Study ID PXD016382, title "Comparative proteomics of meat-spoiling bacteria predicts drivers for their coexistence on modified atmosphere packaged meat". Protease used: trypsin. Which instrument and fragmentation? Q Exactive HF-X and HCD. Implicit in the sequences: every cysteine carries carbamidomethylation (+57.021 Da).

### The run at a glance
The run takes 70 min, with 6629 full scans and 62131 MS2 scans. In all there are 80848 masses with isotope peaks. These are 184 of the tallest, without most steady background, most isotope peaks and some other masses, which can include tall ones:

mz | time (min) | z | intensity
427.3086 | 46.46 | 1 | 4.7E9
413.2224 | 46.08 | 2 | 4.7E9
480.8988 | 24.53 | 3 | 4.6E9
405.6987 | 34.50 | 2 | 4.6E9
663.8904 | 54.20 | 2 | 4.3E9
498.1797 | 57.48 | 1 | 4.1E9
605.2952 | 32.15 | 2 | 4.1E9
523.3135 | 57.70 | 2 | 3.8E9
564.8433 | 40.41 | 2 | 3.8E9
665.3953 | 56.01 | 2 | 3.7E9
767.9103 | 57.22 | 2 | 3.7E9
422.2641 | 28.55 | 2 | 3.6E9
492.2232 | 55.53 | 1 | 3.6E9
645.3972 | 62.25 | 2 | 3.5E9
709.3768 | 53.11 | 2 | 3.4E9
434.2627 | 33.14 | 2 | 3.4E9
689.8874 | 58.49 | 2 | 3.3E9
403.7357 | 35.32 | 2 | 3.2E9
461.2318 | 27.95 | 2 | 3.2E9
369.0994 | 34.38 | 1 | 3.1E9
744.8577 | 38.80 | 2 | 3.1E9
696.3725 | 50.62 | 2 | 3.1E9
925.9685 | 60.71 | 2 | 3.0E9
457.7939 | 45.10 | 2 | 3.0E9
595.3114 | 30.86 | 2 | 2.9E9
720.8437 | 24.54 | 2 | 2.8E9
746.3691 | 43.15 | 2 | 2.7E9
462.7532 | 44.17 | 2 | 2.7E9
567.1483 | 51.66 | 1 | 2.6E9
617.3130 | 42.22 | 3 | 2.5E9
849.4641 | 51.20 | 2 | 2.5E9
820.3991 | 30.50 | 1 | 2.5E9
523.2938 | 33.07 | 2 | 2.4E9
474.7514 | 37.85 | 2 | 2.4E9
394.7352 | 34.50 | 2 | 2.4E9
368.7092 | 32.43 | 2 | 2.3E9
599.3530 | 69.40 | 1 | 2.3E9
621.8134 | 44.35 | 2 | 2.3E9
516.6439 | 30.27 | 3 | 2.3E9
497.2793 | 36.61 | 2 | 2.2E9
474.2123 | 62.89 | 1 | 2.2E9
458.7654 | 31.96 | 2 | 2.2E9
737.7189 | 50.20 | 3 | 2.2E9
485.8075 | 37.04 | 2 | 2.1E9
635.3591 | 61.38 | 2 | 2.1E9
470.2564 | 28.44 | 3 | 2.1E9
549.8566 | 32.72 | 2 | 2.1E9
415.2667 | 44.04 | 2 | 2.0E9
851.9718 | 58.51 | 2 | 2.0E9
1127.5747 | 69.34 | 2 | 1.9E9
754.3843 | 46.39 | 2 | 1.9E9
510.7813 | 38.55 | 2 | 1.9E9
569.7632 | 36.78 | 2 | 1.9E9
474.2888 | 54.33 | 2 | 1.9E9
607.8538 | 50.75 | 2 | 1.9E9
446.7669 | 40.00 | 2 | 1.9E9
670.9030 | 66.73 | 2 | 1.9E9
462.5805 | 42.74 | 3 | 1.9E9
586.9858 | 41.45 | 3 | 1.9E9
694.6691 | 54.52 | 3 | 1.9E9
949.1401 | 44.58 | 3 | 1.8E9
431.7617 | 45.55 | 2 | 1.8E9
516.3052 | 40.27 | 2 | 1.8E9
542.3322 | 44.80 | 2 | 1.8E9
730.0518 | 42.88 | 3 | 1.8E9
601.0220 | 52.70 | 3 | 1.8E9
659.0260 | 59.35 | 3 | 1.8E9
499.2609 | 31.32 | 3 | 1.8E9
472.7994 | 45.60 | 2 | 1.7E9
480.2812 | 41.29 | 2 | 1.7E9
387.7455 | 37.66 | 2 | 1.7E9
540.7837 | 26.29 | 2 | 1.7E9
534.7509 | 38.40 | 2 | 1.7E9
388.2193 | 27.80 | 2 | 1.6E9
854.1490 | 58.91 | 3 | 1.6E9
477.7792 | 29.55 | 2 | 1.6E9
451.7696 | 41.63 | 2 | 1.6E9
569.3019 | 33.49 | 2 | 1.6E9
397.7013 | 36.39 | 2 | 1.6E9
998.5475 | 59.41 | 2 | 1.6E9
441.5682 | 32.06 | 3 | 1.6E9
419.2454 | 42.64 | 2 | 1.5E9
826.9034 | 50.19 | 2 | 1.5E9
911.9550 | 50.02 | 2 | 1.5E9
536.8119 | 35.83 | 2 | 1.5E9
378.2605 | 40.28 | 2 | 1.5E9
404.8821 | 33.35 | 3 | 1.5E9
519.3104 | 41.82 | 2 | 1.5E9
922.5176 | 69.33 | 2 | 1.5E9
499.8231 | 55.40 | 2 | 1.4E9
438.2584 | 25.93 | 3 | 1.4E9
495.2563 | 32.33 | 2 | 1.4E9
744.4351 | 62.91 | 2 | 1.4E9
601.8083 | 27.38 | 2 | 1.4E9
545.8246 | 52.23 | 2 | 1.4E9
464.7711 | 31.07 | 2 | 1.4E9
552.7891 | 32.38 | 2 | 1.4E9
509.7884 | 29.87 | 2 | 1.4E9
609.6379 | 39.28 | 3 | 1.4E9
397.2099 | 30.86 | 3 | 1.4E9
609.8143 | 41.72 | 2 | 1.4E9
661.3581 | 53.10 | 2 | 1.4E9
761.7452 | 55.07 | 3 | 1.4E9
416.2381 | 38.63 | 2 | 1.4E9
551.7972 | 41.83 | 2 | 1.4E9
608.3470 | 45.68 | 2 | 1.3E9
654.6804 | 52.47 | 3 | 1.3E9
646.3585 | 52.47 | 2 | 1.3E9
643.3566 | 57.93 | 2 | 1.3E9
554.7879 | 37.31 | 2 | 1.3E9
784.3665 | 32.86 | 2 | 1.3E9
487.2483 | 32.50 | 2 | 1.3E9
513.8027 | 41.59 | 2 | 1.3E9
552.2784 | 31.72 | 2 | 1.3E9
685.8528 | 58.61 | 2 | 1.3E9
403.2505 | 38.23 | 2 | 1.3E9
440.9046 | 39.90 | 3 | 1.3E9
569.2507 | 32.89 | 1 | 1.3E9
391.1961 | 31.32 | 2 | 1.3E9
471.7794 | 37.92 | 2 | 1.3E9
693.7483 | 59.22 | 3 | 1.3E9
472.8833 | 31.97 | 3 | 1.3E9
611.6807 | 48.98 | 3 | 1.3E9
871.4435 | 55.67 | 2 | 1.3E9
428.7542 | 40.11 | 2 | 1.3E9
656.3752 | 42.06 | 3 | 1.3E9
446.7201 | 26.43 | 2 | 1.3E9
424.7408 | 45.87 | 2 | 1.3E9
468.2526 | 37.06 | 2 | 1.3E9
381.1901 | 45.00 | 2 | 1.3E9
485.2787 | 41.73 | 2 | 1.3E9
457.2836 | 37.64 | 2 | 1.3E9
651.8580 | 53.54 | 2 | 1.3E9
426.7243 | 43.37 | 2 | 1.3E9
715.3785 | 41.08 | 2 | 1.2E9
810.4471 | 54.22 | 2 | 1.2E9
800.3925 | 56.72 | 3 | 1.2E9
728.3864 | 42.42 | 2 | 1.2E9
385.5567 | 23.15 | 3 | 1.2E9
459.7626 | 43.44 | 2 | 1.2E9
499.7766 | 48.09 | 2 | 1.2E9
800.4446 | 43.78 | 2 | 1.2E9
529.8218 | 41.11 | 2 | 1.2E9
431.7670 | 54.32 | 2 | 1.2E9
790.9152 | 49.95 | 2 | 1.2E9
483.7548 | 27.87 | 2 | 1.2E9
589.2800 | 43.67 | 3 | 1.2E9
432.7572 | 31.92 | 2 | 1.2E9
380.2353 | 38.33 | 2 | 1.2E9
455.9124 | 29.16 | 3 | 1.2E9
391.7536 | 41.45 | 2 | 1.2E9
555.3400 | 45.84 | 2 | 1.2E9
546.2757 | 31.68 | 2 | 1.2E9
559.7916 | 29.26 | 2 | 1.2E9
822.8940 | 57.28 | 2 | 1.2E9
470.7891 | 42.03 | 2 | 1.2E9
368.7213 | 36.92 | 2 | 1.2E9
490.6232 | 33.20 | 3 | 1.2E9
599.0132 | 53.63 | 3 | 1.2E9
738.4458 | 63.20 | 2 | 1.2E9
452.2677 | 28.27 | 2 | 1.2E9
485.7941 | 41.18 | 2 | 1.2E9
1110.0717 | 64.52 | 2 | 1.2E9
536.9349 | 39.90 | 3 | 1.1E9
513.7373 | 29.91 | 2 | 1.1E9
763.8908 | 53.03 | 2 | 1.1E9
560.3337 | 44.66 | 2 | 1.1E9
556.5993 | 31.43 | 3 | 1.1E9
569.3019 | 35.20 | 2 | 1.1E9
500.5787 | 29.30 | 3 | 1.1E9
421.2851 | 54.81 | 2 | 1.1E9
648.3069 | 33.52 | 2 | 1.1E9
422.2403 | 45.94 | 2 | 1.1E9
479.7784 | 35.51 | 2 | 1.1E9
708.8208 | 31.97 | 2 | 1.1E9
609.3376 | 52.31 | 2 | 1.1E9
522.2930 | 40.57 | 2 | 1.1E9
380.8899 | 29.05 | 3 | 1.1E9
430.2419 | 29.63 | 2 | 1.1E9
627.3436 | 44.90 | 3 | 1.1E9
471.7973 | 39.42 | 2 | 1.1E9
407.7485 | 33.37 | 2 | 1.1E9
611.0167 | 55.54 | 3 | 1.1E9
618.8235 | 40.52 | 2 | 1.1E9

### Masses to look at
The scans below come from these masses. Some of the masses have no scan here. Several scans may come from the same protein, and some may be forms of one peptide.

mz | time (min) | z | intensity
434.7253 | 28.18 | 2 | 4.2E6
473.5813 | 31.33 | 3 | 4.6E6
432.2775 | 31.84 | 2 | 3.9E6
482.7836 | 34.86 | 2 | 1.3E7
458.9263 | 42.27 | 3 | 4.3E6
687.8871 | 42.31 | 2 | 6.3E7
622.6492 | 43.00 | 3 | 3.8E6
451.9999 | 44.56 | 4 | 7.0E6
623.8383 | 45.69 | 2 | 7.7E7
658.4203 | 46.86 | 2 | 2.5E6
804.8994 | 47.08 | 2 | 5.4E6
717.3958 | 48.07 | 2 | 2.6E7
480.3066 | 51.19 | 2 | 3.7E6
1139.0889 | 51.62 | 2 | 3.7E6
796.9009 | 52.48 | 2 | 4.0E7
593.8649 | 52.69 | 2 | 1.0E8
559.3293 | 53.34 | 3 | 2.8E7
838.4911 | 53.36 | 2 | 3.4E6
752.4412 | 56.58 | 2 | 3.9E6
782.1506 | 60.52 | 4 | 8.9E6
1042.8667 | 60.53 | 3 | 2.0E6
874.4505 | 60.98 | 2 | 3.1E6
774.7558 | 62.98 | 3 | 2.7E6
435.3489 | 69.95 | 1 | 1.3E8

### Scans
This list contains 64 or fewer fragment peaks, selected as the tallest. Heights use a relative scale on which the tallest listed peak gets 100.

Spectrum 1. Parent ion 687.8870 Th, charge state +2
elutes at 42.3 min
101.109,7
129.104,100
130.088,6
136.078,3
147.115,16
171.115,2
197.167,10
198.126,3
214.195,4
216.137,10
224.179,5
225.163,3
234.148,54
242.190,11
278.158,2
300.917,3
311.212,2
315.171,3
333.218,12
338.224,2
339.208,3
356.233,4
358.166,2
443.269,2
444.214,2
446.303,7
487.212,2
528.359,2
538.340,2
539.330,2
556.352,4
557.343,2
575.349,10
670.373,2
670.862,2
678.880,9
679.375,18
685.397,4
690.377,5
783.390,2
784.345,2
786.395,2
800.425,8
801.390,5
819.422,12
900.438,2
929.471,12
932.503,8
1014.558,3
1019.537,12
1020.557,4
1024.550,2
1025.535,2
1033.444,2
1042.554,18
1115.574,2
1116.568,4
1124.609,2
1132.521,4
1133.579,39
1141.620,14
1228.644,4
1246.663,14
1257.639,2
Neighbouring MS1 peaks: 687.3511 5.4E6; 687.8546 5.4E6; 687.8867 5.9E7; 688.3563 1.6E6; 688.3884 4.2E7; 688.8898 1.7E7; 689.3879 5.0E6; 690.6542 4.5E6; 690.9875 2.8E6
Peaks accounted for: y1 +K at 147.12, y2 +S at 234.15, y3 +V at 333.22, y4 +L at 446.30, y5 +E at 575.35, y6 +D at 690.38, y7 +E at 819.42, y8 +L at 932.50, y9 +S at 1019.54, y10 +N at 1133.58, y11 +I at 1246.66, b2 +KI at 242.19, b3 +N at 356.23, b4 +S at 443.27, b5 +L at 556.35, b6 +E at 685.40, b7 +D at 800.43, b8 +E at 929.47, b9 +L at 1042.55, b10 +V at 1141.62, b11 +S at 1228.64, y1-H2O at 129.10, y1-NH3 at 130.09, y2-H2O at 216.14, y5-H2O at 557.34, y10-H2O at 1115.57, y10-NH3 at 1116.57, b2-H2O at 224.18, b2-NH3 at 225.16, b3-H2O at 338.22, b3-NH3 at 339.21, b5-H2O at 538.34, b5-NH3 at 539.33, b7-NH3 at 783.39, b9-H2O at 1024.55, b9-NH3 at 1025.54, b10-NH3 at 1124.61, a1 at 101.11, a2 at 214.20, a5 at 528.36, a9 at 1014.56, parent-H2O^2 at 678.88, parent-NH3^2 at 679.38, internal-INS at 315.17, internal-LED at 358.17, internal-NSLE at 444.21, internal-LEDE at 487.21
Peptide call: KINSLEDELVSK (0.99)
Source protein: Lipopolysaccharide assembly protein LapA domain-containing protein (RAK27_05810, A0AAW9JXE9)

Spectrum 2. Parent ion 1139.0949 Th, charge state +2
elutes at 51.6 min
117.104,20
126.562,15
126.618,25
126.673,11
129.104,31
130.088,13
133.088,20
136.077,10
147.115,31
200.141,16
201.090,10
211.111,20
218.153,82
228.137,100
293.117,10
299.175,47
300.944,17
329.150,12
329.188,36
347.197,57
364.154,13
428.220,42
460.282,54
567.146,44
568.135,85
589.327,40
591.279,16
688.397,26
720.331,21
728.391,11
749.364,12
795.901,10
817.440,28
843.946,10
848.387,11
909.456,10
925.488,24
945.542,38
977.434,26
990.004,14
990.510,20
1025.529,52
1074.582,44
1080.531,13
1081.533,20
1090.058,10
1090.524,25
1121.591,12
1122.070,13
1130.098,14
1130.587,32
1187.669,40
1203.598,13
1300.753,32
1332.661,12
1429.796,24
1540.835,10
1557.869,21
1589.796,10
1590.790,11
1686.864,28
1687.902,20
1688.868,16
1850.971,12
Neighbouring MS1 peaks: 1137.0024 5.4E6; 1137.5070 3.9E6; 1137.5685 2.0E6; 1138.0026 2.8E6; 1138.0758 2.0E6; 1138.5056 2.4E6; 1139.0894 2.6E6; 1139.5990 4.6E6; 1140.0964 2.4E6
Peaks accounted for: y1 +K at 147.12, y2 +A at 218.15, y3 +E at 347.20, y4 +I at 460.28, y5 +E at 589.33, y6 +V at 688.40, y7 +E at 817.44, y8 +K at 945.54, y9 +E at 1074.58, y10 +L at 1187.67, y11 +L at 1300.75, y12 +E at 1429.80, y13 +Q at 1557.87, y14^2 +E at 843.95, y15^2 +Y at 925.49, y16^2 +E at 990.00, y17^2 +A at 1025.53, b2 +VQ at 228.14, b3 +A at 299.18, b4 +E at 428.22, b5 +Y at 591.28, b6 +E at 720.33, b7 +Q at 848.39, b8 +E at 977.43, b9 +L at 1090.52, b10 +L at 1203.60, b11 +E at 1332.66, b13 +KE at 1589.80, b14 +V at 1688.87, b15^2 +E at 909.46, y1-H2O at 129.10, y1-NH3 at 130.09, y3-H2O at 329.19, y13-NH3 at 1540.84, b2-NH3 at 211.11, a2 at 200.14, parent-H2O^2 at 1130.10, parent-NH3^2 at 1130.59, internal-AE at 201.09, internal-EY at 293.12, internal-QAE at 329.15, internal-AEY at 364.15, immonium Y at 136.08, y16^2 M+1 at 990.51, b13 M+1 at 1590.79
Peptide call: VQAEYEQELLEKEVEIEAK (0.99)
Source protein: Lipopolysaccharide assembly protein LapA domain-containing protein (RAK27_05810, A0AAW9JXE9)

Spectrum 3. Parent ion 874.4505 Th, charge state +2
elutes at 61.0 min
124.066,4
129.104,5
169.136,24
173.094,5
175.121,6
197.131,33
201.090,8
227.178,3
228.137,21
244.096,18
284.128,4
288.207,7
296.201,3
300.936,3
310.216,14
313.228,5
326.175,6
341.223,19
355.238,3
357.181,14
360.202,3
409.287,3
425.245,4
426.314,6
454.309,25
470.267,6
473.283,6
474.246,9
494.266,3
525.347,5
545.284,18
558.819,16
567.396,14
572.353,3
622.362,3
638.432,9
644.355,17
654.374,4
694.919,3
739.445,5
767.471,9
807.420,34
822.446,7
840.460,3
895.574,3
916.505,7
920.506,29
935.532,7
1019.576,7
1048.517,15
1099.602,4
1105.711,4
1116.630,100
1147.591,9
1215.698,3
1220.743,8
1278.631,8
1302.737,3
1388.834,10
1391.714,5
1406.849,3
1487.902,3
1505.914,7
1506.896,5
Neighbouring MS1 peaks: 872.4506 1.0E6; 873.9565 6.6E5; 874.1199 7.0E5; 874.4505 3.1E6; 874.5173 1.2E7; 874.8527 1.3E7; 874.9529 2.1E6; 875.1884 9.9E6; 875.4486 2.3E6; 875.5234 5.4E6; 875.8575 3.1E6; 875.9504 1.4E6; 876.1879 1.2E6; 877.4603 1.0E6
Peaks accounted for: y1 +R at 175.12, y2 +I at 288.21, y9 at 1048.52, y10 +V at 1147.59, y11 +M at 1278.63, y12 +L at 1391.71, b2 +DQ at 244.10, b3 +I at 357.18, b4 +L at 470.27
Peptide call: DQILMVGDQIMTDIR (0.90)
Source protein: YqeG family HAD IIIA-type phosphatase (RAK27_15815, A0AAW9JWY3)
Likely also present: GAVLLIAEKPIDVSVPVIYVANANR [z=3] - b3 at 228.14, b4 at 341.22, y3 at 360.20, b5 at 454.31, y4 at 474.25, y5 at 545.28, b6 at 567.40, b7 at 638.43, y6 at 644.36, b8 at 767.47, y7 at 807.42, b9 at 895.57, y8 at 920.51, y9 at 1019.58, b11 at 1105.71, y10 at 1116.63, y11 at 1215.70, b12 at 1220.74, y12 at 1302.74, b14 at 1406.85, b15 at 1505.91

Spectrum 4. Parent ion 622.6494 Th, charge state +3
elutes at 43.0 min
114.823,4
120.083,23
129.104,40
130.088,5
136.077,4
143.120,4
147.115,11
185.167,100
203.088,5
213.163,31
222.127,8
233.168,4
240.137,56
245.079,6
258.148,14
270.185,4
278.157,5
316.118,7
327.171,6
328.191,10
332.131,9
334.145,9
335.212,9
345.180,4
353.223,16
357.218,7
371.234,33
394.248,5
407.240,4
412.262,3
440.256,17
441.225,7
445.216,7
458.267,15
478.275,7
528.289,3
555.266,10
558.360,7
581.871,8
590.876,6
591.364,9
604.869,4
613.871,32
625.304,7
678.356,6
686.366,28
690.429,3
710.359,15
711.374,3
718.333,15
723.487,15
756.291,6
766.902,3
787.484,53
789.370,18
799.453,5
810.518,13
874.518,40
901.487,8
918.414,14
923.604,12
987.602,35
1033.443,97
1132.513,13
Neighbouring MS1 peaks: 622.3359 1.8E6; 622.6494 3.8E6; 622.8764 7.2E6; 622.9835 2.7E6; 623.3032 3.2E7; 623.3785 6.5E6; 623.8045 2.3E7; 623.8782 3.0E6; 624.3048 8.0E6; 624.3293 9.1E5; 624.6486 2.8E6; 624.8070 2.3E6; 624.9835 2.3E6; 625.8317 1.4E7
Peaks accounted for: y1 +K at 147.12, y8 at 901.49, y12^2 at 625.30, y14^2 +GI at 710.36, y15^2 +I at 766.90, b3 +ADF at 334.15, y1-H2O at 129.10, y1-NH3 at 130.09, y2-H2O at 258.15, y14-CH4SO^2 at 678.36, immonium F at 120.08
Peptide call: ADFIGIGM(ox)GSPGTVDREK (0.90)
Source protein: Glucokinase (RAK27_06255, A0AAW9JSJ6)
Likely also present: LVDEAYNYMK [z=2] - b2 at 213.16, y2 at 278.16, b3 at 328.19, y3 at 441.23, y4 at 555.27, y5 at 718.33, y6 at 789.37, y7 at 918.41, y8 at 1033.44, y9 at 1132.51

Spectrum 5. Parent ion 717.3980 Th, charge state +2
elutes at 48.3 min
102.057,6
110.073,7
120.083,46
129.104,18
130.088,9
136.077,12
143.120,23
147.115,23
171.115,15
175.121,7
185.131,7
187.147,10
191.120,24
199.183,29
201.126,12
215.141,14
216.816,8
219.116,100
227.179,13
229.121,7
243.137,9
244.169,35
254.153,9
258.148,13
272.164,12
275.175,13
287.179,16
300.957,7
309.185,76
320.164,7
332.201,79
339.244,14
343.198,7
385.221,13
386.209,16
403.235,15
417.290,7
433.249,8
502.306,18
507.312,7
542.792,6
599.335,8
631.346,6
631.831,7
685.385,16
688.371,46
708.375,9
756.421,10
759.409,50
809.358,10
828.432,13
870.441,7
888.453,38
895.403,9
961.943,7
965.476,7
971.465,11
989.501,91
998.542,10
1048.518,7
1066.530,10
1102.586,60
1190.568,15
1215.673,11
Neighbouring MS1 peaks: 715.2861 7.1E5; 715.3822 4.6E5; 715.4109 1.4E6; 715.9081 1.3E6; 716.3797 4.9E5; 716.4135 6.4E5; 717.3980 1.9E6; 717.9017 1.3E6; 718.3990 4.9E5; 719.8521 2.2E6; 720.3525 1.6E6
Peaks accounted for: y1 +K at 147.12, y2 +Q at 275.18, y3 +Q at 403.24, y4 +V at 502.31, y5 +E at 631.35, y6 +G at 688.37, y7 +A at 759.41, y8 +E at 888.45, y9 +T at 989.50, y10 +L at 1102.59, y11 +I at 1215.67, b2 +FA at 219.12, b3 +I at 332.20, y1-H2O at 129.10, y1-NH3 at 130.09, y2-NH3 at 258.15, y3-NH3 at 386.21, y8-H2O at 870.44, y10-H2O^2 at 542.79, y11-H2O^2 at 599.34, a2 at 191.12, internal-AI at 185.13, internal-LT-CO at 187.15, internal-IL-CO at 199.18, internal-EV-CO at 201.13, internal-LT at 215.14, internal-IL at 227.18, internal-EV at 229.12, immonium E at 102.06, immonium F at 120.08
Peptide call: FAILTEAGEVQQK (0.99)
Source protein: Glucokinase (RAK27_06255, A0AAW9JSJ6)

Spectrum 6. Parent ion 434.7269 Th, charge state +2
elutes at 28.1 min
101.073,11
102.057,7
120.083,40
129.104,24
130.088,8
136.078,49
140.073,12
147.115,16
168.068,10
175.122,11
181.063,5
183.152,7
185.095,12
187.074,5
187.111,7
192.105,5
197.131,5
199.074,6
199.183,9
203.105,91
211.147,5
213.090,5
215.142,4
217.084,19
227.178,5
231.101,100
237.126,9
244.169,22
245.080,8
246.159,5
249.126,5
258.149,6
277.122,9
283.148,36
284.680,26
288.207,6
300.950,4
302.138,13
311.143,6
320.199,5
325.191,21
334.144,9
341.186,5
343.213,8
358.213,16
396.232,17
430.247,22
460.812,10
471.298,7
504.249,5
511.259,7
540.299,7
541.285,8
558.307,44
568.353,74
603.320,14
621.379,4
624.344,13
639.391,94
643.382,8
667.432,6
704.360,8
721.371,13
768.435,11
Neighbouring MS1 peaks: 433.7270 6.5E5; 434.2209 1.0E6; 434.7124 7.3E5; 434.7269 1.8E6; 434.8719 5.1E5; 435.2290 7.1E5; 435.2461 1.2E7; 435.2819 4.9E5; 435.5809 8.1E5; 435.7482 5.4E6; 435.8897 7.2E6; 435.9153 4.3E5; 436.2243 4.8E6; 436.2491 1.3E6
Peaks accounted for: y1 +R at 175.12, y2 +A at 246.16, y3 +P at 343.21, y4 +S at 430.25, y5 +Q at 558.31, y6 +Y at 721.37, b2 +FY at 311.14, y5-H2O at 540.30, y5-NH3 at 541.29, a2 at 283.15, immonium Q at 101.07, immonium F at 120.08, immonium Y at 136.08
Peptide call: FYQSPAR (0.98)
Source protein: AI-2E family transporter (RAK27_00990, A0AAW9K0C4)

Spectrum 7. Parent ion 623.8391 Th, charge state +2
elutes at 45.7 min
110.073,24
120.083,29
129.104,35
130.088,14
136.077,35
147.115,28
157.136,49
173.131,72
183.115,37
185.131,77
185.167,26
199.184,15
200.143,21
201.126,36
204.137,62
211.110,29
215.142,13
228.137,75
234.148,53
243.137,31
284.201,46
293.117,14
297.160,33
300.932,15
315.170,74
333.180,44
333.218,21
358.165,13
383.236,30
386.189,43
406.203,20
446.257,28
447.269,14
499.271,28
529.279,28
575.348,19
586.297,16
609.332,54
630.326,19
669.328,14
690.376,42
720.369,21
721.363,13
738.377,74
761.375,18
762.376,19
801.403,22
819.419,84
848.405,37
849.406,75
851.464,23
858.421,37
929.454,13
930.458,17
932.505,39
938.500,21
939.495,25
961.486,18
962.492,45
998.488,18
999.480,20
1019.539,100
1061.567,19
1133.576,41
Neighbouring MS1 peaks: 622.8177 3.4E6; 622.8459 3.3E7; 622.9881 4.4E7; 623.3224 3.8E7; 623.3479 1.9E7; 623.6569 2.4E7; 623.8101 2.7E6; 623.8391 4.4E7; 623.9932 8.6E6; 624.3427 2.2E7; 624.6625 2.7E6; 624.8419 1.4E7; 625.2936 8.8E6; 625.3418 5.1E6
Compared with scan 1, this peptide measures about 128.10 Da lighter. The peaks in common include that scan's y2, y3, y5, y6, y7, y8, y9 and y10. Moved by the same mass: scan 1's b3 to 228.14 (b2 here), b4 to 315.17 (b3 here).
Peaks accounted for: y1 +K at 147.12, y2 +S at 234.15, y3 +V at 333.22, y5 +EL at 575.35, y6 +D at 690.38, y7 +E at 819.42, y8 +L at 932.51, y9 +S at 1019.54, y10 +N at 1133.58, b2 +IN at 228.14, b3 +S at 315.17, y1-H2O at 129.10, y1-NH3 at 130.09, y7-H2O at 801.40, b2-NH3 at 211.11, b3-H2O at 297.16, a2 at 200.14, internal-LED at 358.17
Peptide call: INSLEDELVSK (0.99)
Source protein: Lipopolysaccharide assembly protein LapA domain-containing protein (RAK27_05810, A0AAW9JXE9)
Likely also present: FTHISTGGGASLEYLEGK [z=3] - y2 at 204.14, y3 at 333.18, b3 at 386.19, b4 at 499.27, y5 at 609.33, y6 at 738.38, y7 at 851.46, b9 at 858.42, b10 at 929.45, y8 at 938.50

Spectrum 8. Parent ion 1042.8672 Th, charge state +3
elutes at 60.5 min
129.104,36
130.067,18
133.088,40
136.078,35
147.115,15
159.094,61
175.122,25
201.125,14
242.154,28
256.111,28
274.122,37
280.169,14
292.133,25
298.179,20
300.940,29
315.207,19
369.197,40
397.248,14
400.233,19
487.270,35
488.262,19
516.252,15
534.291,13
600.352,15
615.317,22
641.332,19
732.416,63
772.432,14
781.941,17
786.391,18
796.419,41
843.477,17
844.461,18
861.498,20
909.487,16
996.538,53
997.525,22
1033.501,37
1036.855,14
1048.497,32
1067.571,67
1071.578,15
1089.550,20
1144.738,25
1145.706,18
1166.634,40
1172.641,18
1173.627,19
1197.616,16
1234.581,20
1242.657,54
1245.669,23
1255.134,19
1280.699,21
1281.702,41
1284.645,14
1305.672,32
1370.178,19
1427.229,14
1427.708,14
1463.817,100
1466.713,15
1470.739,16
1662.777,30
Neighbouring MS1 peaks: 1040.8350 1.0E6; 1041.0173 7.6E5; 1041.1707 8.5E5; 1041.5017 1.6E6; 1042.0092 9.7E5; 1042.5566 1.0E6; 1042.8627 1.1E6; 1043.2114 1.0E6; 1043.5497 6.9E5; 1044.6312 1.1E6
Peaks accounted for: y1 +R at 175.12, y6 at 796.42, y7 +I at 909.49, y8 +S at 996.54, y9 +A at 1067.57, y9^2 at 534.29, y10 +V at 1166.63, y13 +PSI at 1463.82, y13^2 at 732.42, y14^2 +V at 781.94, y22^2 at 1197.62, y23^2 +D at 1255.13, y24^2 +T at 1305.67, y25^2 +E at 1370.18, b2 +WS at 274.12, b4 +IE at 516.25, b15 at 1662.78, b2-H2O at 256.11, b3-H2O at 369.20, parent-NH3^3 at 1036.86, internal-SI at 201.13, internal-PSI-H2O at 280.17, internal-PSI at 298.18, internal-IVPS at 397.25, immonium W at 159.09
Peptide call: WSIETDSDDEGSKIVPSIVASINQHLER picked at isotope +1 (0.90)
Source protein: Glucokinase (RAK27_06255, A0AAW9JSJ6)

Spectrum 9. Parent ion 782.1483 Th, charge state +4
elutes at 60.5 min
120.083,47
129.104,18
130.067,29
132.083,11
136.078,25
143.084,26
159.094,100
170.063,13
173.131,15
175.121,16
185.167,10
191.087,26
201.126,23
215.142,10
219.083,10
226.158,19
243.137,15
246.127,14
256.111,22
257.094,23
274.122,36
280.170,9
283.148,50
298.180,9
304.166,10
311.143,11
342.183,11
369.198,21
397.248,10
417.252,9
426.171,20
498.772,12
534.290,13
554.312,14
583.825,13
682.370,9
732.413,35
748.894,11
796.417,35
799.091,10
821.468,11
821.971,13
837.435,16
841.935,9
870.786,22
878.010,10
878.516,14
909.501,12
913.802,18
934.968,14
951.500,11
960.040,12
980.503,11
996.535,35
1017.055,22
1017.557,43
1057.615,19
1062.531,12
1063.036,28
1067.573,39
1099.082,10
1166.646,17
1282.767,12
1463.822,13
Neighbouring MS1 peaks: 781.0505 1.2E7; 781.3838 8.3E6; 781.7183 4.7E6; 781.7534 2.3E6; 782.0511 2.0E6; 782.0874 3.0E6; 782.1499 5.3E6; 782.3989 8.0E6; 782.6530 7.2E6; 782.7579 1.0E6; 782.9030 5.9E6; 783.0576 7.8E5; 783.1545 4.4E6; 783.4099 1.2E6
Peaks accounted for: y1 +R at 175.12, y2 +E at 304.17, y3 +L at 417.25, y4 +H at 554.31, y5 +Q at 682.37, y6 +N at 796.42, y7 +I at 909.50, y8 +S at 996.54, y8^2 at 498.77, y9 +A at 1067.57, y9^2 at 534.29, y10 +V at 1166.65, y10^2 at 583.83, y13 +PSI at 1463.82, y13^2 at 732.41, y24^3 at 870.79, y25^3 +E at 913.80, y26^3 +I at 951.50, y27^3 +S at 980.50, b2 +WS at 274.12, b2-H2O at 256.11, b3-H2O at 369.20, a2 at 246.13, internal-SI-CO at 173.13, internal-SI at 201.13, internal-IE-CO at 215.14, internal-IE at 243.14, internal-PSI-H2O at 280.17, internal-PSI at 298.18, internal-IVPS at 397.25, immonium W at 159.09
Peptide call: WSIETDSDDEGSKIVPSIVASINQHLER (0.99)
Source protein: Glucokinase (RAK27_06255, A0AAW9JSJ6)

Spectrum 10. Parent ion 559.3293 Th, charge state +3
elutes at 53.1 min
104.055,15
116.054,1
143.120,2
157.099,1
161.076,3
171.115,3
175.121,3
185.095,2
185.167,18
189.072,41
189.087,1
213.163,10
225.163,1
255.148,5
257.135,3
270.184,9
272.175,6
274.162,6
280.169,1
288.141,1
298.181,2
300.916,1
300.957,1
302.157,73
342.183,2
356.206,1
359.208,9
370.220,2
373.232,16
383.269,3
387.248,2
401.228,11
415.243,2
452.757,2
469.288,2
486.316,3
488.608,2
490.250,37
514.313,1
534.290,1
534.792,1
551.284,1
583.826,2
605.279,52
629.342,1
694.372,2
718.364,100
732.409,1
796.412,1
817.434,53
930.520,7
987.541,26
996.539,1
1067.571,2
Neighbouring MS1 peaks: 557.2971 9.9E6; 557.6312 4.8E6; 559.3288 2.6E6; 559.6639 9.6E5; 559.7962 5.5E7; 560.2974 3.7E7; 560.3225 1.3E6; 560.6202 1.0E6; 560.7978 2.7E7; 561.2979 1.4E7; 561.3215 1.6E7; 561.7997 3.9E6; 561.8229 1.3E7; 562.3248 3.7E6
Relative to scan 9, the neutral mass is about 1449.60 Da lighter. The peaks in common include that scan's y1, y6, y8, y9, y9^2, y10^2 and y13^2.
Peaks accounted for: y1 +R at 175.12, y6 at 796.41, y8 +SI at 996.54, y9 +A at 1067.57, y9^2 at 534.29, y10^2 +V at 583.83, y13^2 +PSI at 732.41, y13^3 at 488.61, b2 +IV at 213.16, a2 at 185.17, y9^2 M+1 at 534.79
Peptide call: IVPSIVASINQHLER (0.90)
Source protein: Glucokinase (RAK27_06255, A0AAW9JSJ6)
Likely also present: MGLVLDMSPR [z=2] - b2 at 189.07, y2 at 272.18, b3 at 302.16, y3 at 359.21, b4 at 401.23, y4 at 490.25, b5 at 514.31, y5 at 605.28, b6 at 629.34, y6 at 718.36, y7 at 817.43, y8 at 930.52, y9 at 987.54

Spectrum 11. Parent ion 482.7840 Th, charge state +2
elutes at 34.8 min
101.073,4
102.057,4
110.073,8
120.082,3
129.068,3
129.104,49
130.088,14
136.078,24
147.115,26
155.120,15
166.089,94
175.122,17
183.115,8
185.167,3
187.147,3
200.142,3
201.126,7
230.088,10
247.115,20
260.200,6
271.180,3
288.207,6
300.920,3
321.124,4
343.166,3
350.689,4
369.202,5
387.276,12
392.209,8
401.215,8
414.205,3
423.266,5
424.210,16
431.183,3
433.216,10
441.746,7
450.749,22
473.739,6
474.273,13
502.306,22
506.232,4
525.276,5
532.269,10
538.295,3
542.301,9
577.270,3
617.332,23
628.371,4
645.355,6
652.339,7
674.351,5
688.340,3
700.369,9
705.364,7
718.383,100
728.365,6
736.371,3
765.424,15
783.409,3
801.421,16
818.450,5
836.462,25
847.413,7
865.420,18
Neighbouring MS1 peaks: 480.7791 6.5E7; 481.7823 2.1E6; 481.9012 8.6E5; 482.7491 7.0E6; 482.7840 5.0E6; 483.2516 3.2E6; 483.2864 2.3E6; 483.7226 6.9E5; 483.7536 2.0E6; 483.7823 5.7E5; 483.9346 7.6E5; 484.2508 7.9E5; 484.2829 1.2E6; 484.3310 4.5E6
Peaks accounted for: y1 +K at 147.12, y2 +I at 260.20, y3 +Y at 423.27, y4 +D at 538.30, y5 +N at 652.34, y6 +L at 765.42, y7 +A at 836.46, b2 +KA at 200.14, b5 +LND at 542.30, b6 +Y at 705.36, b7 +I at 818.45, y1-H2O at 129.10, y1-NH3 at 130.09, b2-NH3 at 183.12, b5-NH3 at 525.28, b6-NH3 at 688.34, b7-NH3 at 801.42, b7-NH3^2 at 401.22, parent-NH3^2 at 474.27, internal-LND at 343.17, internal-ALND at 414.21, internal-LNDY at 506.23, immonium Y at 136.08
Peptide call: KALNDYIK (0.99)
Source protein: Uncharacterized protein (RAK27_18575, A0AAW9K4E5)
Likely also present: VM(ox)TDDVIR [z=2] - y1 at 175.12, b2 at 247.12, y2 at 288.21, y3 at 387.28, y4 at 502.31, y5 at 617.33, y6 at 718.38, y7 at 865.42

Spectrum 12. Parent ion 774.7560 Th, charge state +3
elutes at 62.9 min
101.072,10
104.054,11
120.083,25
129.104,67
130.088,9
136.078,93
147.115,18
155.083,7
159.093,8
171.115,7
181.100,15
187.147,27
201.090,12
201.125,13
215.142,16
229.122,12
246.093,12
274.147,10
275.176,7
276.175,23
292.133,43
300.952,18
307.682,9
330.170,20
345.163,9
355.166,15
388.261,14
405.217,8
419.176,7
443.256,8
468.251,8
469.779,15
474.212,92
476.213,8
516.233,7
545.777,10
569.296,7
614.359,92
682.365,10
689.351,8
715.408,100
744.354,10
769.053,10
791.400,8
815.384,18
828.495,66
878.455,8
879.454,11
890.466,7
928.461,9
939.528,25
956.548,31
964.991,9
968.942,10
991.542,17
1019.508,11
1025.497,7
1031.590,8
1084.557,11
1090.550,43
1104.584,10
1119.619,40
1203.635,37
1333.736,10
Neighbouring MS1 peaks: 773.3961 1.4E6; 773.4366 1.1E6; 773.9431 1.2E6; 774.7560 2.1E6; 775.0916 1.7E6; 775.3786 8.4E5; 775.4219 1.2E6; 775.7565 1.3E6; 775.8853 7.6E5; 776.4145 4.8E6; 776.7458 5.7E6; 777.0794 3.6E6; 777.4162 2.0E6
Peaks accounted for: y1 +K at 147.12, y3 +QL at 388.26, y5 +PE at 614.36, y5^2 at 307.68, y6 +T at 715.41, y7 +I at 828.50, y8 +Q at 956.55, y9 +Y at 1119.62, b2 +FK at 276.18, b6 at 791.40, b7 +V at 890.47, b8 +E at 1019.51, b9 +A at 1090.55, b9^2 at 545.78, b10 +I at 1203.64, y1-H2O at 129.10, y1-NH3 at 130.09, y8-NH3 at 939.53, y8-H2O^2 at 469.78, internal-IT-CO at 187.15, internal-EA at 201.09, internal-VE-CO at 201.13, internal-IT at 215.14, internal-VE at 229.12, internal-YQ at 292.13, internal-PEQ at 355.17, internal-IYQ at 405.22, internal-TWM at 419.18, internal-PEQL at 468.25, internal-PTWM at 516.23, immonium Q at 101.07, immonium M at 104.05, immonium F at 120.08, immonium Y at 136.08, immonium W at 159.09
Peptide call: FKPTWMVEAIYQITPEQLK (0.99)
Source protein: YqeG family HAD IIIA-type phosphatase (RAK27_15815, A0AAW9JWY3)

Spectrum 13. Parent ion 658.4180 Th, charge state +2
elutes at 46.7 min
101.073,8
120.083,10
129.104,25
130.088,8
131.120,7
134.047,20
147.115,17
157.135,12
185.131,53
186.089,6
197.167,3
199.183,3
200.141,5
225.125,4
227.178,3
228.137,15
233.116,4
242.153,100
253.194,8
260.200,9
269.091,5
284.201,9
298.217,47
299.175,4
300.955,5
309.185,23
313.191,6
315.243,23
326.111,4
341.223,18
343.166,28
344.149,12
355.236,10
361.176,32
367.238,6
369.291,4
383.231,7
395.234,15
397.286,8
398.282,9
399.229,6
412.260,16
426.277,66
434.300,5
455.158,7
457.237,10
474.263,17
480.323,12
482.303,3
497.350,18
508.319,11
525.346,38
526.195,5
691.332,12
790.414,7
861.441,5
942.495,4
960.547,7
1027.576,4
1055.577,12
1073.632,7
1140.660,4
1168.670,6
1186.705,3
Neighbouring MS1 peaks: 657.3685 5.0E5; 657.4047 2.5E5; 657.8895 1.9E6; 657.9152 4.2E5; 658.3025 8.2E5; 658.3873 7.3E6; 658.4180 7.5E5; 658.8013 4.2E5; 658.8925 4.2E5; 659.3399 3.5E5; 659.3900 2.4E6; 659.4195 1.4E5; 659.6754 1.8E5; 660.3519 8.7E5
Peaks accounted for: y1 +K at 147.12, y10 at 960.55, y11 +I at 1073.63, y12 +L at 1186.71, y1-NH3 at 130.09
Peptide call: KLIGIDLGGTTVK picked at isotope +1 (0.50)
Source protein: Glucokinase (RAK27_06255, A0AAW9JSJ6), if the peptide is right

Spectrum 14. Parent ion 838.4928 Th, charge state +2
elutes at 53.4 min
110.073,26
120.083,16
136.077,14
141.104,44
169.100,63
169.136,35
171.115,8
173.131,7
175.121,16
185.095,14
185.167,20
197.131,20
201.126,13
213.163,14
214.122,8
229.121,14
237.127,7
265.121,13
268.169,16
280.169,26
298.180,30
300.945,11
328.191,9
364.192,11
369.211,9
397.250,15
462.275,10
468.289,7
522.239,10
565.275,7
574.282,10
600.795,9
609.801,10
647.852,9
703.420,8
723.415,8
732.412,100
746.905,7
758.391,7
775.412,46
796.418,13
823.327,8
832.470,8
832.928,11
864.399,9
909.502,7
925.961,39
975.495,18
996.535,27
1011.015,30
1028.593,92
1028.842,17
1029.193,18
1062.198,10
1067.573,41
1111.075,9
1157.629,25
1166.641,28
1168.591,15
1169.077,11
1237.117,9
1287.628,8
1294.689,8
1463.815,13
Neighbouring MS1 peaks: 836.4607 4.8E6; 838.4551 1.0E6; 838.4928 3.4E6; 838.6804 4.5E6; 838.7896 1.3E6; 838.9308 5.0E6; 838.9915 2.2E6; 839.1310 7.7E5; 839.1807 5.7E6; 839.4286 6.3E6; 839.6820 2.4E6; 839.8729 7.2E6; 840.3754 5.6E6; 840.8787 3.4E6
The same neutral mass as scan 10, at another charge and at about the same time. Recurring here: that scan's b2, y1, y6, y8, y9 and y13^2.
Peaks accounted for: y1 +R at 175.12, y6 at 796.42, y7 +I at 909.50, y8 +S at 996.54, y9 +A at 1067.57, y10 +V at 1166.64, y13 +PSI at 1463.82, y13^2 at 732.41, b2 +IV at 213.16, b4 +PS at 397.25, a2 at 185.17, internal-PSI-H2O at 280.17, internal-PSI at 298.18, internal-PSIVA at 468.29, immonium H at 110.07
Peptide call: IVPSIVASINQHLER (0.99)
Source protein: Glucokinase (RAK27_06255, A0AAW9JSJ6)
Likely also present: APVTYVFTHDSIAVGEDGPTHEPVEQLSSLR [z=4] - b2 at 169.10, b3 at 268.17, y4 at 462.28, y6 at 703.42, y9 at 1028.59, y10 at 1157.63, y11 at 1294.69

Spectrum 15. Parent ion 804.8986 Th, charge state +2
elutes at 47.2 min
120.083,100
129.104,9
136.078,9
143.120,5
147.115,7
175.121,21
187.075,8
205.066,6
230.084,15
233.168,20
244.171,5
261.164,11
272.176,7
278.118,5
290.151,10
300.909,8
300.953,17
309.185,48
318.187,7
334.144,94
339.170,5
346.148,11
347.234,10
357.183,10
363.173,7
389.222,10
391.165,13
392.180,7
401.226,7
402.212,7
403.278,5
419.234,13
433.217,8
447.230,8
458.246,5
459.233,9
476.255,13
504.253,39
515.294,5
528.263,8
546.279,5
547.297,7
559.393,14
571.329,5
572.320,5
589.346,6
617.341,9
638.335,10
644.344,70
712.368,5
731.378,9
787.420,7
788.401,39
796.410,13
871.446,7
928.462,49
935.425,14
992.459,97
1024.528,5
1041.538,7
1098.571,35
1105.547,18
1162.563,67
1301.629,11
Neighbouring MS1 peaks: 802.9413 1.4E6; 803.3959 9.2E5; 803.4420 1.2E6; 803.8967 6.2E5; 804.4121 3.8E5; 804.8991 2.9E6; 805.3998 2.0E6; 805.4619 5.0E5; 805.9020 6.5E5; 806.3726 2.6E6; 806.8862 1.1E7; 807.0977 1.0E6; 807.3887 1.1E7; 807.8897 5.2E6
Relative to scan 4, the neutral mass is about 257.14 Da lighter. Recurring here: that scan's b3. Moved by the same mass, divided by the ion's charge: scan 4's y8 to 644.34 (y6 here), y15^2 to 638.34 (y13^2 here).
Peaks accounted for: y1 +R at 175.12, y2 +D at 290.15, y3 +V at 389.22, y5 +GT at 547.30, y6 +P at 644.34, y7 +S at 731.38, y8 +G at 788.40, y10 +GM(ox) at 992.46, y11 +I at 1105.55, y12 +G at 1162.56, y13^2 +I at 638.34, b2 +AD at 187.08, b3 +F at 334.14, b4 +I at 447.23, b5 +G at 504.25, b6 +I at 617.34, y10-CH4SO at 928.46, y12-CH4SO at 1098.57, b14-H2O at 1301.63, a4 at 419.23, a5 at 476.26, a6 at 589.35, internal-GM(ox) at 205.07, internal-FI-CO at 233.17, internal-FI at 261.16, internal-FIG at 318.19, internal-DFIG at 433.22, immonium F at 120.08
Peptide call: ADFIGIGM(ox)GSPGTVDR (0.99)
Source protein: Glucokinase (RAK27_06255, A0AAW9JSJ6)

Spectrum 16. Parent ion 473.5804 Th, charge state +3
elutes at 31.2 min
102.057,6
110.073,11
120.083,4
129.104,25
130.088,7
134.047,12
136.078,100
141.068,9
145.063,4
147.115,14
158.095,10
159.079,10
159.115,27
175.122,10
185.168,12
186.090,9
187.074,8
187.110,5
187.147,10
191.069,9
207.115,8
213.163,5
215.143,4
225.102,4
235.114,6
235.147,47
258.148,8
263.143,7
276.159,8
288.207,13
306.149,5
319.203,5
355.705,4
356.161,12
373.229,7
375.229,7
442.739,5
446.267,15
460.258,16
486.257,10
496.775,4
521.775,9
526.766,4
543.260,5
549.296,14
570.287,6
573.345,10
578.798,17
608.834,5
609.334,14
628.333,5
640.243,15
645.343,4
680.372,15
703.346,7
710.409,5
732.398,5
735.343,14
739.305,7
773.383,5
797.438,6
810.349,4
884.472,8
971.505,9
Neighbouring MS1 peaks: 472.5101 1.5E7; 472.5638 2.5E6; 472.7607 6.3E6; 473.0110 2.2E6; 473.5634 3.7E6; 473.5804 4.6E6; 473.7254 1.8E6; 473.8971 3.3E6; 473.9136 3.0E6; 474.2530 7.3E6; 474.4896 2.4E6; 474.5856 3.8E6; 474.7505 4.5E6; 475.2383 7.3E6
Peaks accounted for: y1 +R at 175.12, y4 +GVE at 460.26, y5 +L at 573.35, y6 +H at 710.41, y6^2 at 355.71, y7 +S at 797.44, y8 +S at 884.47, y8^2 at 442.74, y9 +S at 971.51, y9^2 at 486.26, y10^2 +A at 521.78, y11^2 +N at 578.80, y12^2 +V at 628.33, b2 +YV at 263.14, y1-NH3 at 158.10, y11-NH3^2 at 570.29, a2 at 235.15, internal-AS-H2O at 141.07, internal-AS at 159.08, internal-NA at 186.09, internal-SH at 225.10, immonium E at 102.06, immonium H at 110.07, immonium Y at 136.08
Peptide call: YVNASSSHLGVER (0.99)
Source protein: Gfo/Idh/MocA family oxidoreductase (RAK27_01605, A0AAW9JUM3)

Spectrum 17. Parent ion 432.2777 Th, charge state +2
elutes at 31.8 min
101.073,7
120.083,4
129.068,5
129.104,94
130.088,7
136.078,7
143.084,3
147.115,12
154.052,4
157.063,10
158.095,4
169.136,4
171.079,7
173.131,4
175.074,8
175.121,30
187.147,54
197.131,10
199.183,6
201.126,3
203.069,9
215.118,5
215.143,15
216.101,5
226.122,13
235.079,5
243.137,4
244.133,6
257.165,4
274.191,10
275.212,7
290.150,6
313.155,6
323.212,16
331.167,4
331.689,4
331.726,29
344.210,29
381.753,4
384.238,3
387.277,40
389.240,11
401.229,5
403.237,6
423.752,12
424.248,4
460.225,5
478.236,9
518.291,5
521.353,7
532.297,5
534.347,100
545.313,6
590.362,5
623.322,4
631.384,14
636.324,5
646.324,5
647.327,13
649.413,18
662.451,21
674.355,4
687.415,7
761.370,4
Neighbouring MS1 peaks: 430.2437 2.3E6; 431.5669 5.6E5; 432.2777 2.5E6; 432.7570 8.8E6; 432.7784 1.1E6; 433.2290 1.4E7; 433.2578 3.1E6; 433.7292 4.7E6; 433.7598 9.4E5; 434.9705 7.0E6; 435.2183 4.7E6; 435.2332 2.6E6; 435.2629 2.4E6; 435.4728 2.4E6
Peaks accounted for: y1 +K at 147.12, y2 +K at 275.21, y4 +FV at 521.35, y5 +Q at 649.41, y6^2 +L at 381.75, b2 +TL at 215.14, y1-H2O at 129.10, y1-NH3 at 130.09, b2-H2O at 197.13, a2 at 187.15, immonium Q at 101.07, immonium F at 120.08
Peptide call: TLQFVKK (0.98)
Source protein: Glucokinase (RAK27_06255, A0AAW9JSJ6)

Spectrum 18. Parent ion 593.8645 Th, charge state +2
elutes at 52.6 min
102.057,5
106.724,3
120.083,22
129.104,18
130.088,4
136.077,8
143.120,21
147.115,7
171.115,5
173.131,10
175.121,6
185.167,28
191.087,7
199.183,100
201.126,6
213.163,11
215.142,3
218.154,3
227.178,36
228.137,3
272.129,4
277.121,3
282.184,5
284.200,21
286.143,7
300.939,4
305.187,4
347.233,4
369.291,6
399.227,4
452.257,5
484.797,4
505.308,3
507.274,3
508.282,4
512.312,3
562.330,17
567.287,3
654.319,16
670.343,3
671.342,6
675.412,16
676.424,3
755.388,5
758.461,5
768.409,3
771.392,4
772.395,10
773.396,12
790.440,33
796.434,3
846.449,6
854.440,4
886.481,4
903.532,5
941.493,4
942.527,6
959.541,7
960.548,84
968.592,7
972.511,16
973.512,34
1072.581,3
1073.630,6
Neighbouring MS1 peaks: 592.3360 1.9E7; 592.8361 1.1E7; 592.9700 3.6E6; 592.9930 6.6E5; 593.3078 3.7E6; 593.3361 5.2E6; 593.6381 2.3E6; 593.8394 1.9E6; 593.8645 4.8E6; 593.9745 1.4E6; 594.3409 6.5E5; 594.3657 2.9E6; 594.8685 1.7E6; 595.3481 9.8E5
Peaks accounted for: y1 +K at 147.12, y3 +TV at 347.23, y5 +GT at 505.31, y6 +G at 562.33, y7 +L at 675.41, y8 +D at 790.44, y9 +I at 903.53, y10 +G at 960.55, y11 +I at 1073.63, b2 +LI at 227.18, b3 +G at 284.20, b5 +ID at 512.31, y1-H2O at 129.10, y1-NH3 at 130.09, y10-H2O at 942.53, a2 at 199.18, internal-IG-CO at 143.12, internal-IG at 171.12, internal-TV-CO at 173.13, internal-TV at 201.13, internal-LGG at 228.14, internal-GID at 286.14, internal-IGID at 399.23
Peptide call: LIGIDLGGTTVK (0.99)
Source protein: Glucokinase (RAK27_06255, A0AAW9JSJ6)

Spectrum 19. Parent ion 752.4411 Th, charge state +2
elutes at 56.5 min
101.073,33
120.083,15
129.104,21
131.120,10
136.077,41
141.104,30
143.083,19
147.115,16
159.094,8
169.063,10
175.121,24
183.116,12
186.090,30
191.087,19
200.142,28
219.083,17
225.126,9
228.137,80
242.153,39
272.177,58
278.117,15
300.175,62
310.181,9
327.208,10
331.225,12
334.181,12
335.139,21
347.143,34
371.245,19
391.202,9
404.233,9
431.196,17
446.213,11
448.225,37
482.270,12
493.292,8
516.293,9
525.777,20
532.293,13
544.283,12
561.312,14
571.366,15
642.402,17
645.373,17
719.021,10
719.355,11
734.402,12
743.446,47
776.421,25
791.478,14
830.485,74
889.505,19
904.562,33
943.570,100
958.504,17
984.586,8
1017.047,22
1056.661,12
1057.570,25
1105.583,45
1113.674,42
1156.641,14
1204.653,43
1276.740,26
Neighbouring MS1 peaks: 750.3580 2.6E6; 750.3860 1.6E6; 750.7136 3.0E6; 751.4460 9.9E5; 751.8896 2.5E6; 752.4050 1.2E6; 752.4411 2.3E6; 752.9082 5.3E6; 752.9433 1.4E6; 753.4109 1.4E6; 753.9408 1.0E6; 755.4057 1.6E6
Peaks accounted for: y1 +R at 175.12, y2 +P at 272.18, y3 +V at 371.25, y5 +SI at 571.37, y6 +A at 642.40, y7 +T at 743.45, y8 +S at 830.49, y9 +L at 943.57, y10 +I at 1056.66, y11 +G at 1113.67, y12 +Y at 1276.74, b2 +IN at 228.14, b3 +Y at 391.20, b4 +G at 448.23, b5 +I at 561.31, b4-NH3 at 431.20, b5-NH3 at 544.28, a2 at 200.14, internal-NY at 278.12, internal-YGI at 334.18, internal-NYG at 335.14, immonium Y at 136.08
Peptide call: INYGILSTASIVPR (0.99)
Source protein: Gfo/Idh/MocA family oxidoreductase (RAK27_01605, A0AAW9JUM3)
Likely also present: SMQVVDTFITAYK [z=2] - y1 at 147.12, b2 at 219.08, y2 at 310.18, b3 at 347.14, b4 at 446.21, y4 at 482.27, y8 at 958.50, y9 at 1057.57, y10 at 1156.64

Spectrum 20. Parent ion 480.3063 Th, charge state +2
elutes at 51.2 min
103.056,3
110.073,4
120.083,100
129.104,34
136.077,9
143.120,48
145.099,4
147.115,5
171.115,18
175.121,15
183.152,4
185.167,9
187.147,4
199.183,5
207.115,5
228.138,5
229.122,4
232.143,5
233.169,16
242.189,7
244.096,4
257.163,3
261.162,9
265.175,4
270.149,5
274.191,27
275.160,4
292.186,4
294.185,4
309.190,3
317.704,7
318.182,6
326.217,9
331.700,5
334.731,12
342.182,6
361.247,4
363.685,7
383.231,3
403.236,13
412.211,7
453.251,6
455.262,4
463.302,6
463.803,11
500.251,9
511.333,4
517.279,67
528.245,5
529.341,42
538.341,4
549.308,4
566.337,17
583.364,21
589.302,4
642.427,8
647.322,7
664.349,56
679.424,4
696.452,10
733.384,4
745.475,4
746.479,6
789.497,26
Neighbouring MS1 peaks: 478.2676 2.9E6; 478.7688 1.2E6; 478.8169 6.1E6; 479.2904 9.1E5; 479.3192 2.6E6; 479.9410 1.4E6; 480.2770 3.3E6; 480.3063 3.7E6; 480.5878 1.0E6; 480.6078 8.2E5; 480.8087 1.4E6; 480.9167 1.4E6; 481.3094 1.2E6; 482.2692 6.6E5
Peaks accounted for: y1 +K at 147.12, y3 +TL at 361.25, y5 +PA at 529.34, y5^2 at 265.18, y6 +L at 642.43, y7 +F at 789.50, b2 +AV at 171.12, b3 +F at 318.18, y1-H2O at 129.10, y2-H2O at 242.19, y5-H2O at 511.33, a2 at 143.12, internal-PAT at 270.15, internal-LPAT at 383.23, immonium F at 120.08
Peptide call: AVFLPATLK (0.98)
Source protein: Gfo/Idh/MocA family oxidoreductase (RAK27_01605, A0AAW9JUM3)

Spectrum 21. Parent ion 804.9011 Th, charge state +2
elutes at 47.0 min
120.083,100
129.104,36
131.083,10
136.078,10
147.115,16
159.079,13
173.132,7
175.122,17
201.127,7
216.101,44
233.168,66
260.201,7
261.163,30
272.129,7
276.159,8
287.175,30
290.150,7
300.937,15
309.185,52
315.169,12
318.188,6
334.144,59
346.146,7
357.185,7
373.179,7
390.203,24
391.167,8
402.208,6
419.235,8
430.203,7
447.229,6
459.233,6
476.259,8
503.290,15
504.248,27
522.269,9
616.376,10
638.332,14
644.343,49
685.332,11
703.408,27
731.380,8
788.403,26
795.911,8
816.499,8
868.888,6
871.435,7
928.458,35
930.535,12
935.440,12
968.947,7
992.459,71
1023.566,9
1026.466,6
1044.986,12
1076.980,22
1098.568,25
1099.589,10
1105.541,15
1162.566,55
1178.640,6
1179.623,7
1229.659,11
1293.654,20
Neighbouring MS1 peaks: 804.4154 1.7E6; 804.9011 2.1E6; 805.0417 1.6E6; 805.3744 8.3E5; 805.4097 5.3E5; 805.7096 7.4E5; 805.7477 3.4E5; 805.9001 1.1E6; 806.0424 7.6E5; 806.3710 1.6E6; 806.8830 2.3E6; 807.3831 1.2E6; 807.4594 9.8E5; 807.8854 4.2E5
Same precursor as scan 15 and at about the same time. Recurring here: scan 15's y2, y6, y7, y8, y10, y11, y12 and y13^2.
Peaks accounted for: y1 +R at 175.12, y2 +D at 290.15, y6 at 644.34, y7 +S at 731.38, y8 +G at 788.40, y9 +M(ox) at 935.44, y10 +G at 992.46, y11 +I at 1105.54, y12 +G at 1162.57, y13^2 +I at 638.33, b3 +ADF at 334.14, b4 +I at 447.23, b5 +G at 504.25, y9-CH4SO at 871.44, y10-CH4SO at 928.46, y12-CH4SO at 1098.57, a2 at 159.08, a4 at 419.24, a5 at 476.26, internal-FIG at 318.19, internal-GTVD at 373.18, immonium F at 120.08
Peptide call: ADFIGIGM(ox)GSPGTVDR (0.99)
Source protein: Glucokinase (RAK27_06255, A0AAW9JSJ6)
Likely also present: SAGVDTM(ox)NLSLLNEK [z=2] - y1 at 147.12, b3 at 216.10, y2 at 276.16, b4 at 315.17, y3 at 390.20, y4 at 503.29, y5 at 616.38, y6 at 703.41, y8 at 930.54, y11 at 1293.65

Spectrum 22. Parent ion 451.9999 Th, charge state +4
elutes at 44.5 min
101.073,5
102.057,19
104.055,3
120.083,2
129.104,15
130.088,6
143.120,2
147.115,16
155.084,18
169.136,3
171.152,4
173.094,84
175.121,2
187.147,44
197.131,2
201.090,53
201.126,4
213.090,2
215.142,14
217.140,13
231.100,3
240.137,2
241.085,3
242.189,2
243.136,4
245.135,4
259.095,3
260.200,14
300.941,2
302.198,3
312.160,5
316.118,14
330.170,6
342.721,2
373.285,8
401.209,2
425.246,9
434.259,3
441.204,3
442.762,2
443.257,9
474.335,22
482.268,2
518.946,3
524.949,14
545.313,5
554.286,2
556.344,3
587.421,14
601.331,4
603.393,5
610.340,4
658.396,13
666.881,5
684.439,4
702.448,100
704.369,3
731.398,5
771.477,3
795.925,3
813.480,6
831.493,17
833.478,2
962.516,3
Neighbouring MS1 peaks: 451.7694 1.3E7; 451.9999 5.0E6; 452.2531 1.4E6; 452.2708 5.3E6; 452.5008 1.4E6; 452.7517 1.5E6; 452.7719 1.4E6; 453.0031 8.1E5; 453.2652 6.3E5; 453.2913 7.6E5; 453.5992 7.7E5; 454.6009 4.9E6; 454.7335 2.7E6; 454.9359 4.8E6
Peaks accounted for: y1 +K at 147.12, y5 at 603.39, y5^2 at 302.20, y7 +TE at 833.48, y8 +E at 962.52, y10^2 +EK at 610.34, y11^2 +I at 666.88, y12^2 +E at 731.40, y13^2 +E at 795.93, b2 +TI at 215.14, y1-H2O at 129.10, y1-NH3 at 130.09, y10-H2O^2 at 601.33, b2-H2O at 197.13, a2 at 187.15, immonium Q at 101.07, immonium E at 102.06
Peptide call: TIEEIEKETESQLKK (0.95)
Source protein: Uncharacterized protein (RAK27_18575, A0AAW9K4E5)
Likely also present: AEDITLLK [z=2] - b2 at 201.09, y2 at 260.20, b3 at 316.12, y3 at 373.29, y4 at 474.34, y5 at 587.42, y6 at 702.45, y7 at 831.49

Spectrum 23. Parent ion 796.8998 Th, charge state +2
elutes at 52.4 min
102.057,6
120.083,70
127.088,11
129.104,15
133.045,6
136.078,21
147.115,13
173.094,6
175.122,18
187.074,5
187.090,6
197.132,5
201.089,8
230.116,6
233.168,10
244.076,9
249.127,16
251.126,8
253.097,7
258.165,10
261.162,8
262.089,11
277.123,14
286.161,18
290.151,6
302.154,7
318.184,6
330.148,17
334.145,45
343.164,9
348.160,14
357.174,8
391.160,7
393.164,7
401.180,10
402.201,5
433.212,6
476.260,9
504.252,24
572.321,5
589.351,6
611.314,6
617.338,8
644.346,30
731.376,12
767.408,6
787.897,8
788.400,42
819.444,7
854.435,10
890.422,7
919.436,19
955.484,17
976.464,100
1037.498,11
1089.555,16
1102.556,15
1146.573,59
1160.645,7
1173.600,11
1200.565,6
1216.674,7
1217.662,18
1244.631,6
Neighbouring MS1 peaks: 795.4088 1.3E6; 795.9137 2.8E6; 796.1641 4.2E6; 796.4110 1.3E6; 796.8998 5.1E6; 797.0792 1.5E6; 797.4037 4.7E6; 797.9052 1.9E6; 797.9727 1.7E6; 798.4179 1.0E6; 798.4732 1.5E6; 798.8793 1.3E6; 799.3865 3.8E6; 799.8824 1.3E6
Compared with scan 15, this peptide measures about 16.00 Da lighter. Recurring here: scan 15's b3, b5, b6, y1, y2, y6, y7 and y8. Moved by the same mass: scan 15's y10 to 976.46, y11 to 1089.56, y12 to 1146.57.
Peaks accounted for: y1 +R at 175.12, y2 +D at 290.15, y6 at 644.35, y7 +S at 731.38, y8 +G at 788.40, y9 +M at 919.44, y10 +G at 976.46, y11 +I at 1089.56, y12 +G at 1146.57, b2 +AD at 187.07, b3 +F at 334.15, b5 +IG at 504.25, b6 +I at 617.34, a5 at 476.26, parent-H2O^2 at 787.90, internal-FI-CO at 233.17, internal-FI at 261.16, internal-FIG at 318.18, internal-SPGT at 343.16, internal-DFIG at 433.21, immonium F at 120.08
Peptide call: ADFIGIGMGSPGTVDR (0.99)
Source protein: Glucokinase (RAK27_06255, A0AAW9JSJ6)
Likely also present: MFNYFCNDVQVR [z=2] - b3 at 393.16, y7 at 890.42, y8 at 1037.50, y9 at 1200.57

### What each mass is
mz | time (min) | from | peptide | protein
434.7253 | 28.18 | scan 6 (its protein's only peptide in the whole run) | FYQSPAR | AI-2E family transporter (A0AAW9K0C4) (rests on one peptide)
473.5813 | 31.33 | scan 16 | YVNASSSHLGVER | Gfo/Idh/MocA family oxidoreductase (A0AAW9JUM3)
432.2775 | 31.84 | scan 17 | TLQFVKK | Glucokinase (A0AAW9JSJ6)
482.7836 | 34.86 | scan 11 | KALNDYIK | Uncharacterized protein (A0AAW9K4E5)
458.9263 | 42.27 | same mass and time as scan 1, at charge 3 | KINSLEDELVSK | Lipopolysaccharide assembly protein LapA domain-containing protein (A0AAW9JXE9)
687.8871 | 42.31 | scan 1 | KINSLEDELVSK | Lipopolysaccharide assembly protein LapA domain-containing protein (A0AAW9JXE9)
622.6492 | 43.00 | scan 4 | ADFIGIGM(ox)GSPGTVDREK | Glucokinase (A0AAW9JSJ6)
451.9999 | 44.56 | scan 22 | TIEEIEKETESQLKK | Uncharacterized protein (A0AAW9K4E5)
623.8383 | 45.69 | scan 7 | INSLEDELVSK | Lipopolysaccharide assembly protein LapA domain-containing protein (A0AAW9JXE9)
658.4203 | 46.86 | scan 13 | KLIGIDLGGTTVK picked at isotope +1 (uncertain) | Glucokinase (A0AAW9JSJ6), if the peptide is right
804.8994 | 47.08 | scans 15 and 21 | ADFIGIGM(ox)GSPGTVDR | Glucokinase (A0AAW9JSJ6)
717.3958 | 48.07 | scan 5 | FAILTEAGEVQQK | Glucokinase (A0AAW9JSJ6)
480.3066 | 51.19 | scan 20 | AVFLPATLK | Gfo/Idh/MocA family oxidoreductase (A0AAW9JUM3)
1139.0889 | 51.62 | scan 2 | VQAEYEQELLEKEVEIEAK | Lipopolysaccharide assembly protein LapA domain-containing protein (A0AAW9JXE9)
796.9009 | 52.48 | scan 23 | ADFIGIGMGSPGTVDR | Glucokinase (A0AAW9JSJ6)
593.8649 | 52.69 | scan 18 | LIGIDLGGTTVK | Glucokinase (A0AAW9JSJ6)
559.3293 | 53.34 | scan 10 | IVPSIVASINQHLER | Glucokinase (A0AAW9JSJ6)
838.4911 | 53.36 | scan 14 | IVPSIVASINQHLER | Glucokinase (A0AAW9JSJ6)
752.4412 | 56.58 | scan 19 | INYGILSTASIVPR | Gfo/Idh/MocA family oxidoreductase (A0AAW9JUM3)
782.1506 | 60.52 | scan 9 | WSIETDSDDEGSKIVPSIVASINQHLER | Glucokinase (A0AAW9JSJ6)
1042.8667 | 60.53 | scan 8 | WSIETDSDDEGSKIVPSIVASINQHLER picked at isotope +1 | Glucokinase (A0AAW9JSJ6)
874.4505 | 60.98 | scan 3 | DQILMVGDQIMTDIR | YqeG family HAD IIIA-type phosphatase (A0AAW9JWY3)
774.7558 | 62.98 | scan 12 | FKPTWMVEAIYQITPEQLK | YqeG family HAD IIIA-type phosphatase (A0AAW9JWY3)
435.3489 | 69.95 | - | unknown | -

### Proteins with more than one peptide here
- Scans 1, 2 and 7: 3 peptides of Lipopolysaccharide assembly protein LapA domain-containing protein (RAK27_05810, A0AAW9JXE9). These scans cover residues 92-110 and 113-124 of its 130 residues.
- Scans 3 and 12: 2 peptides of YqeG family HAD IIIA-type phosphatase (RAK27_15815, A0AAW9JWY3). These scans cover residues 5-23 and 110-124 of its 178 residues.
- Scans 4, 5, 8, 9, 10, 14, 15, 17, 18, 21 and 23: 7 peptides of Glucokinase (RAK27_06255, A0AAW9JSJ6). These scans cover residues 5-57, 63-80 and 93-99 of its 322 residues. Scan 13 may belong here too.
- Scans 11 and 22: 2 peptides of Uncharacterized protein (RAK27_18575, A0AAW9K4E5). These scans cover residues 112-119 and 160-174 of its 180 residues.
- Scans 16, 19 and 20: 3 peptides of Gfo/Idh/MocA family oxidoreductase (RAK27_01605, A0AAW9JUM3). These scans cover residues 4-17, 125-133 and 148-160 of its 326 residues.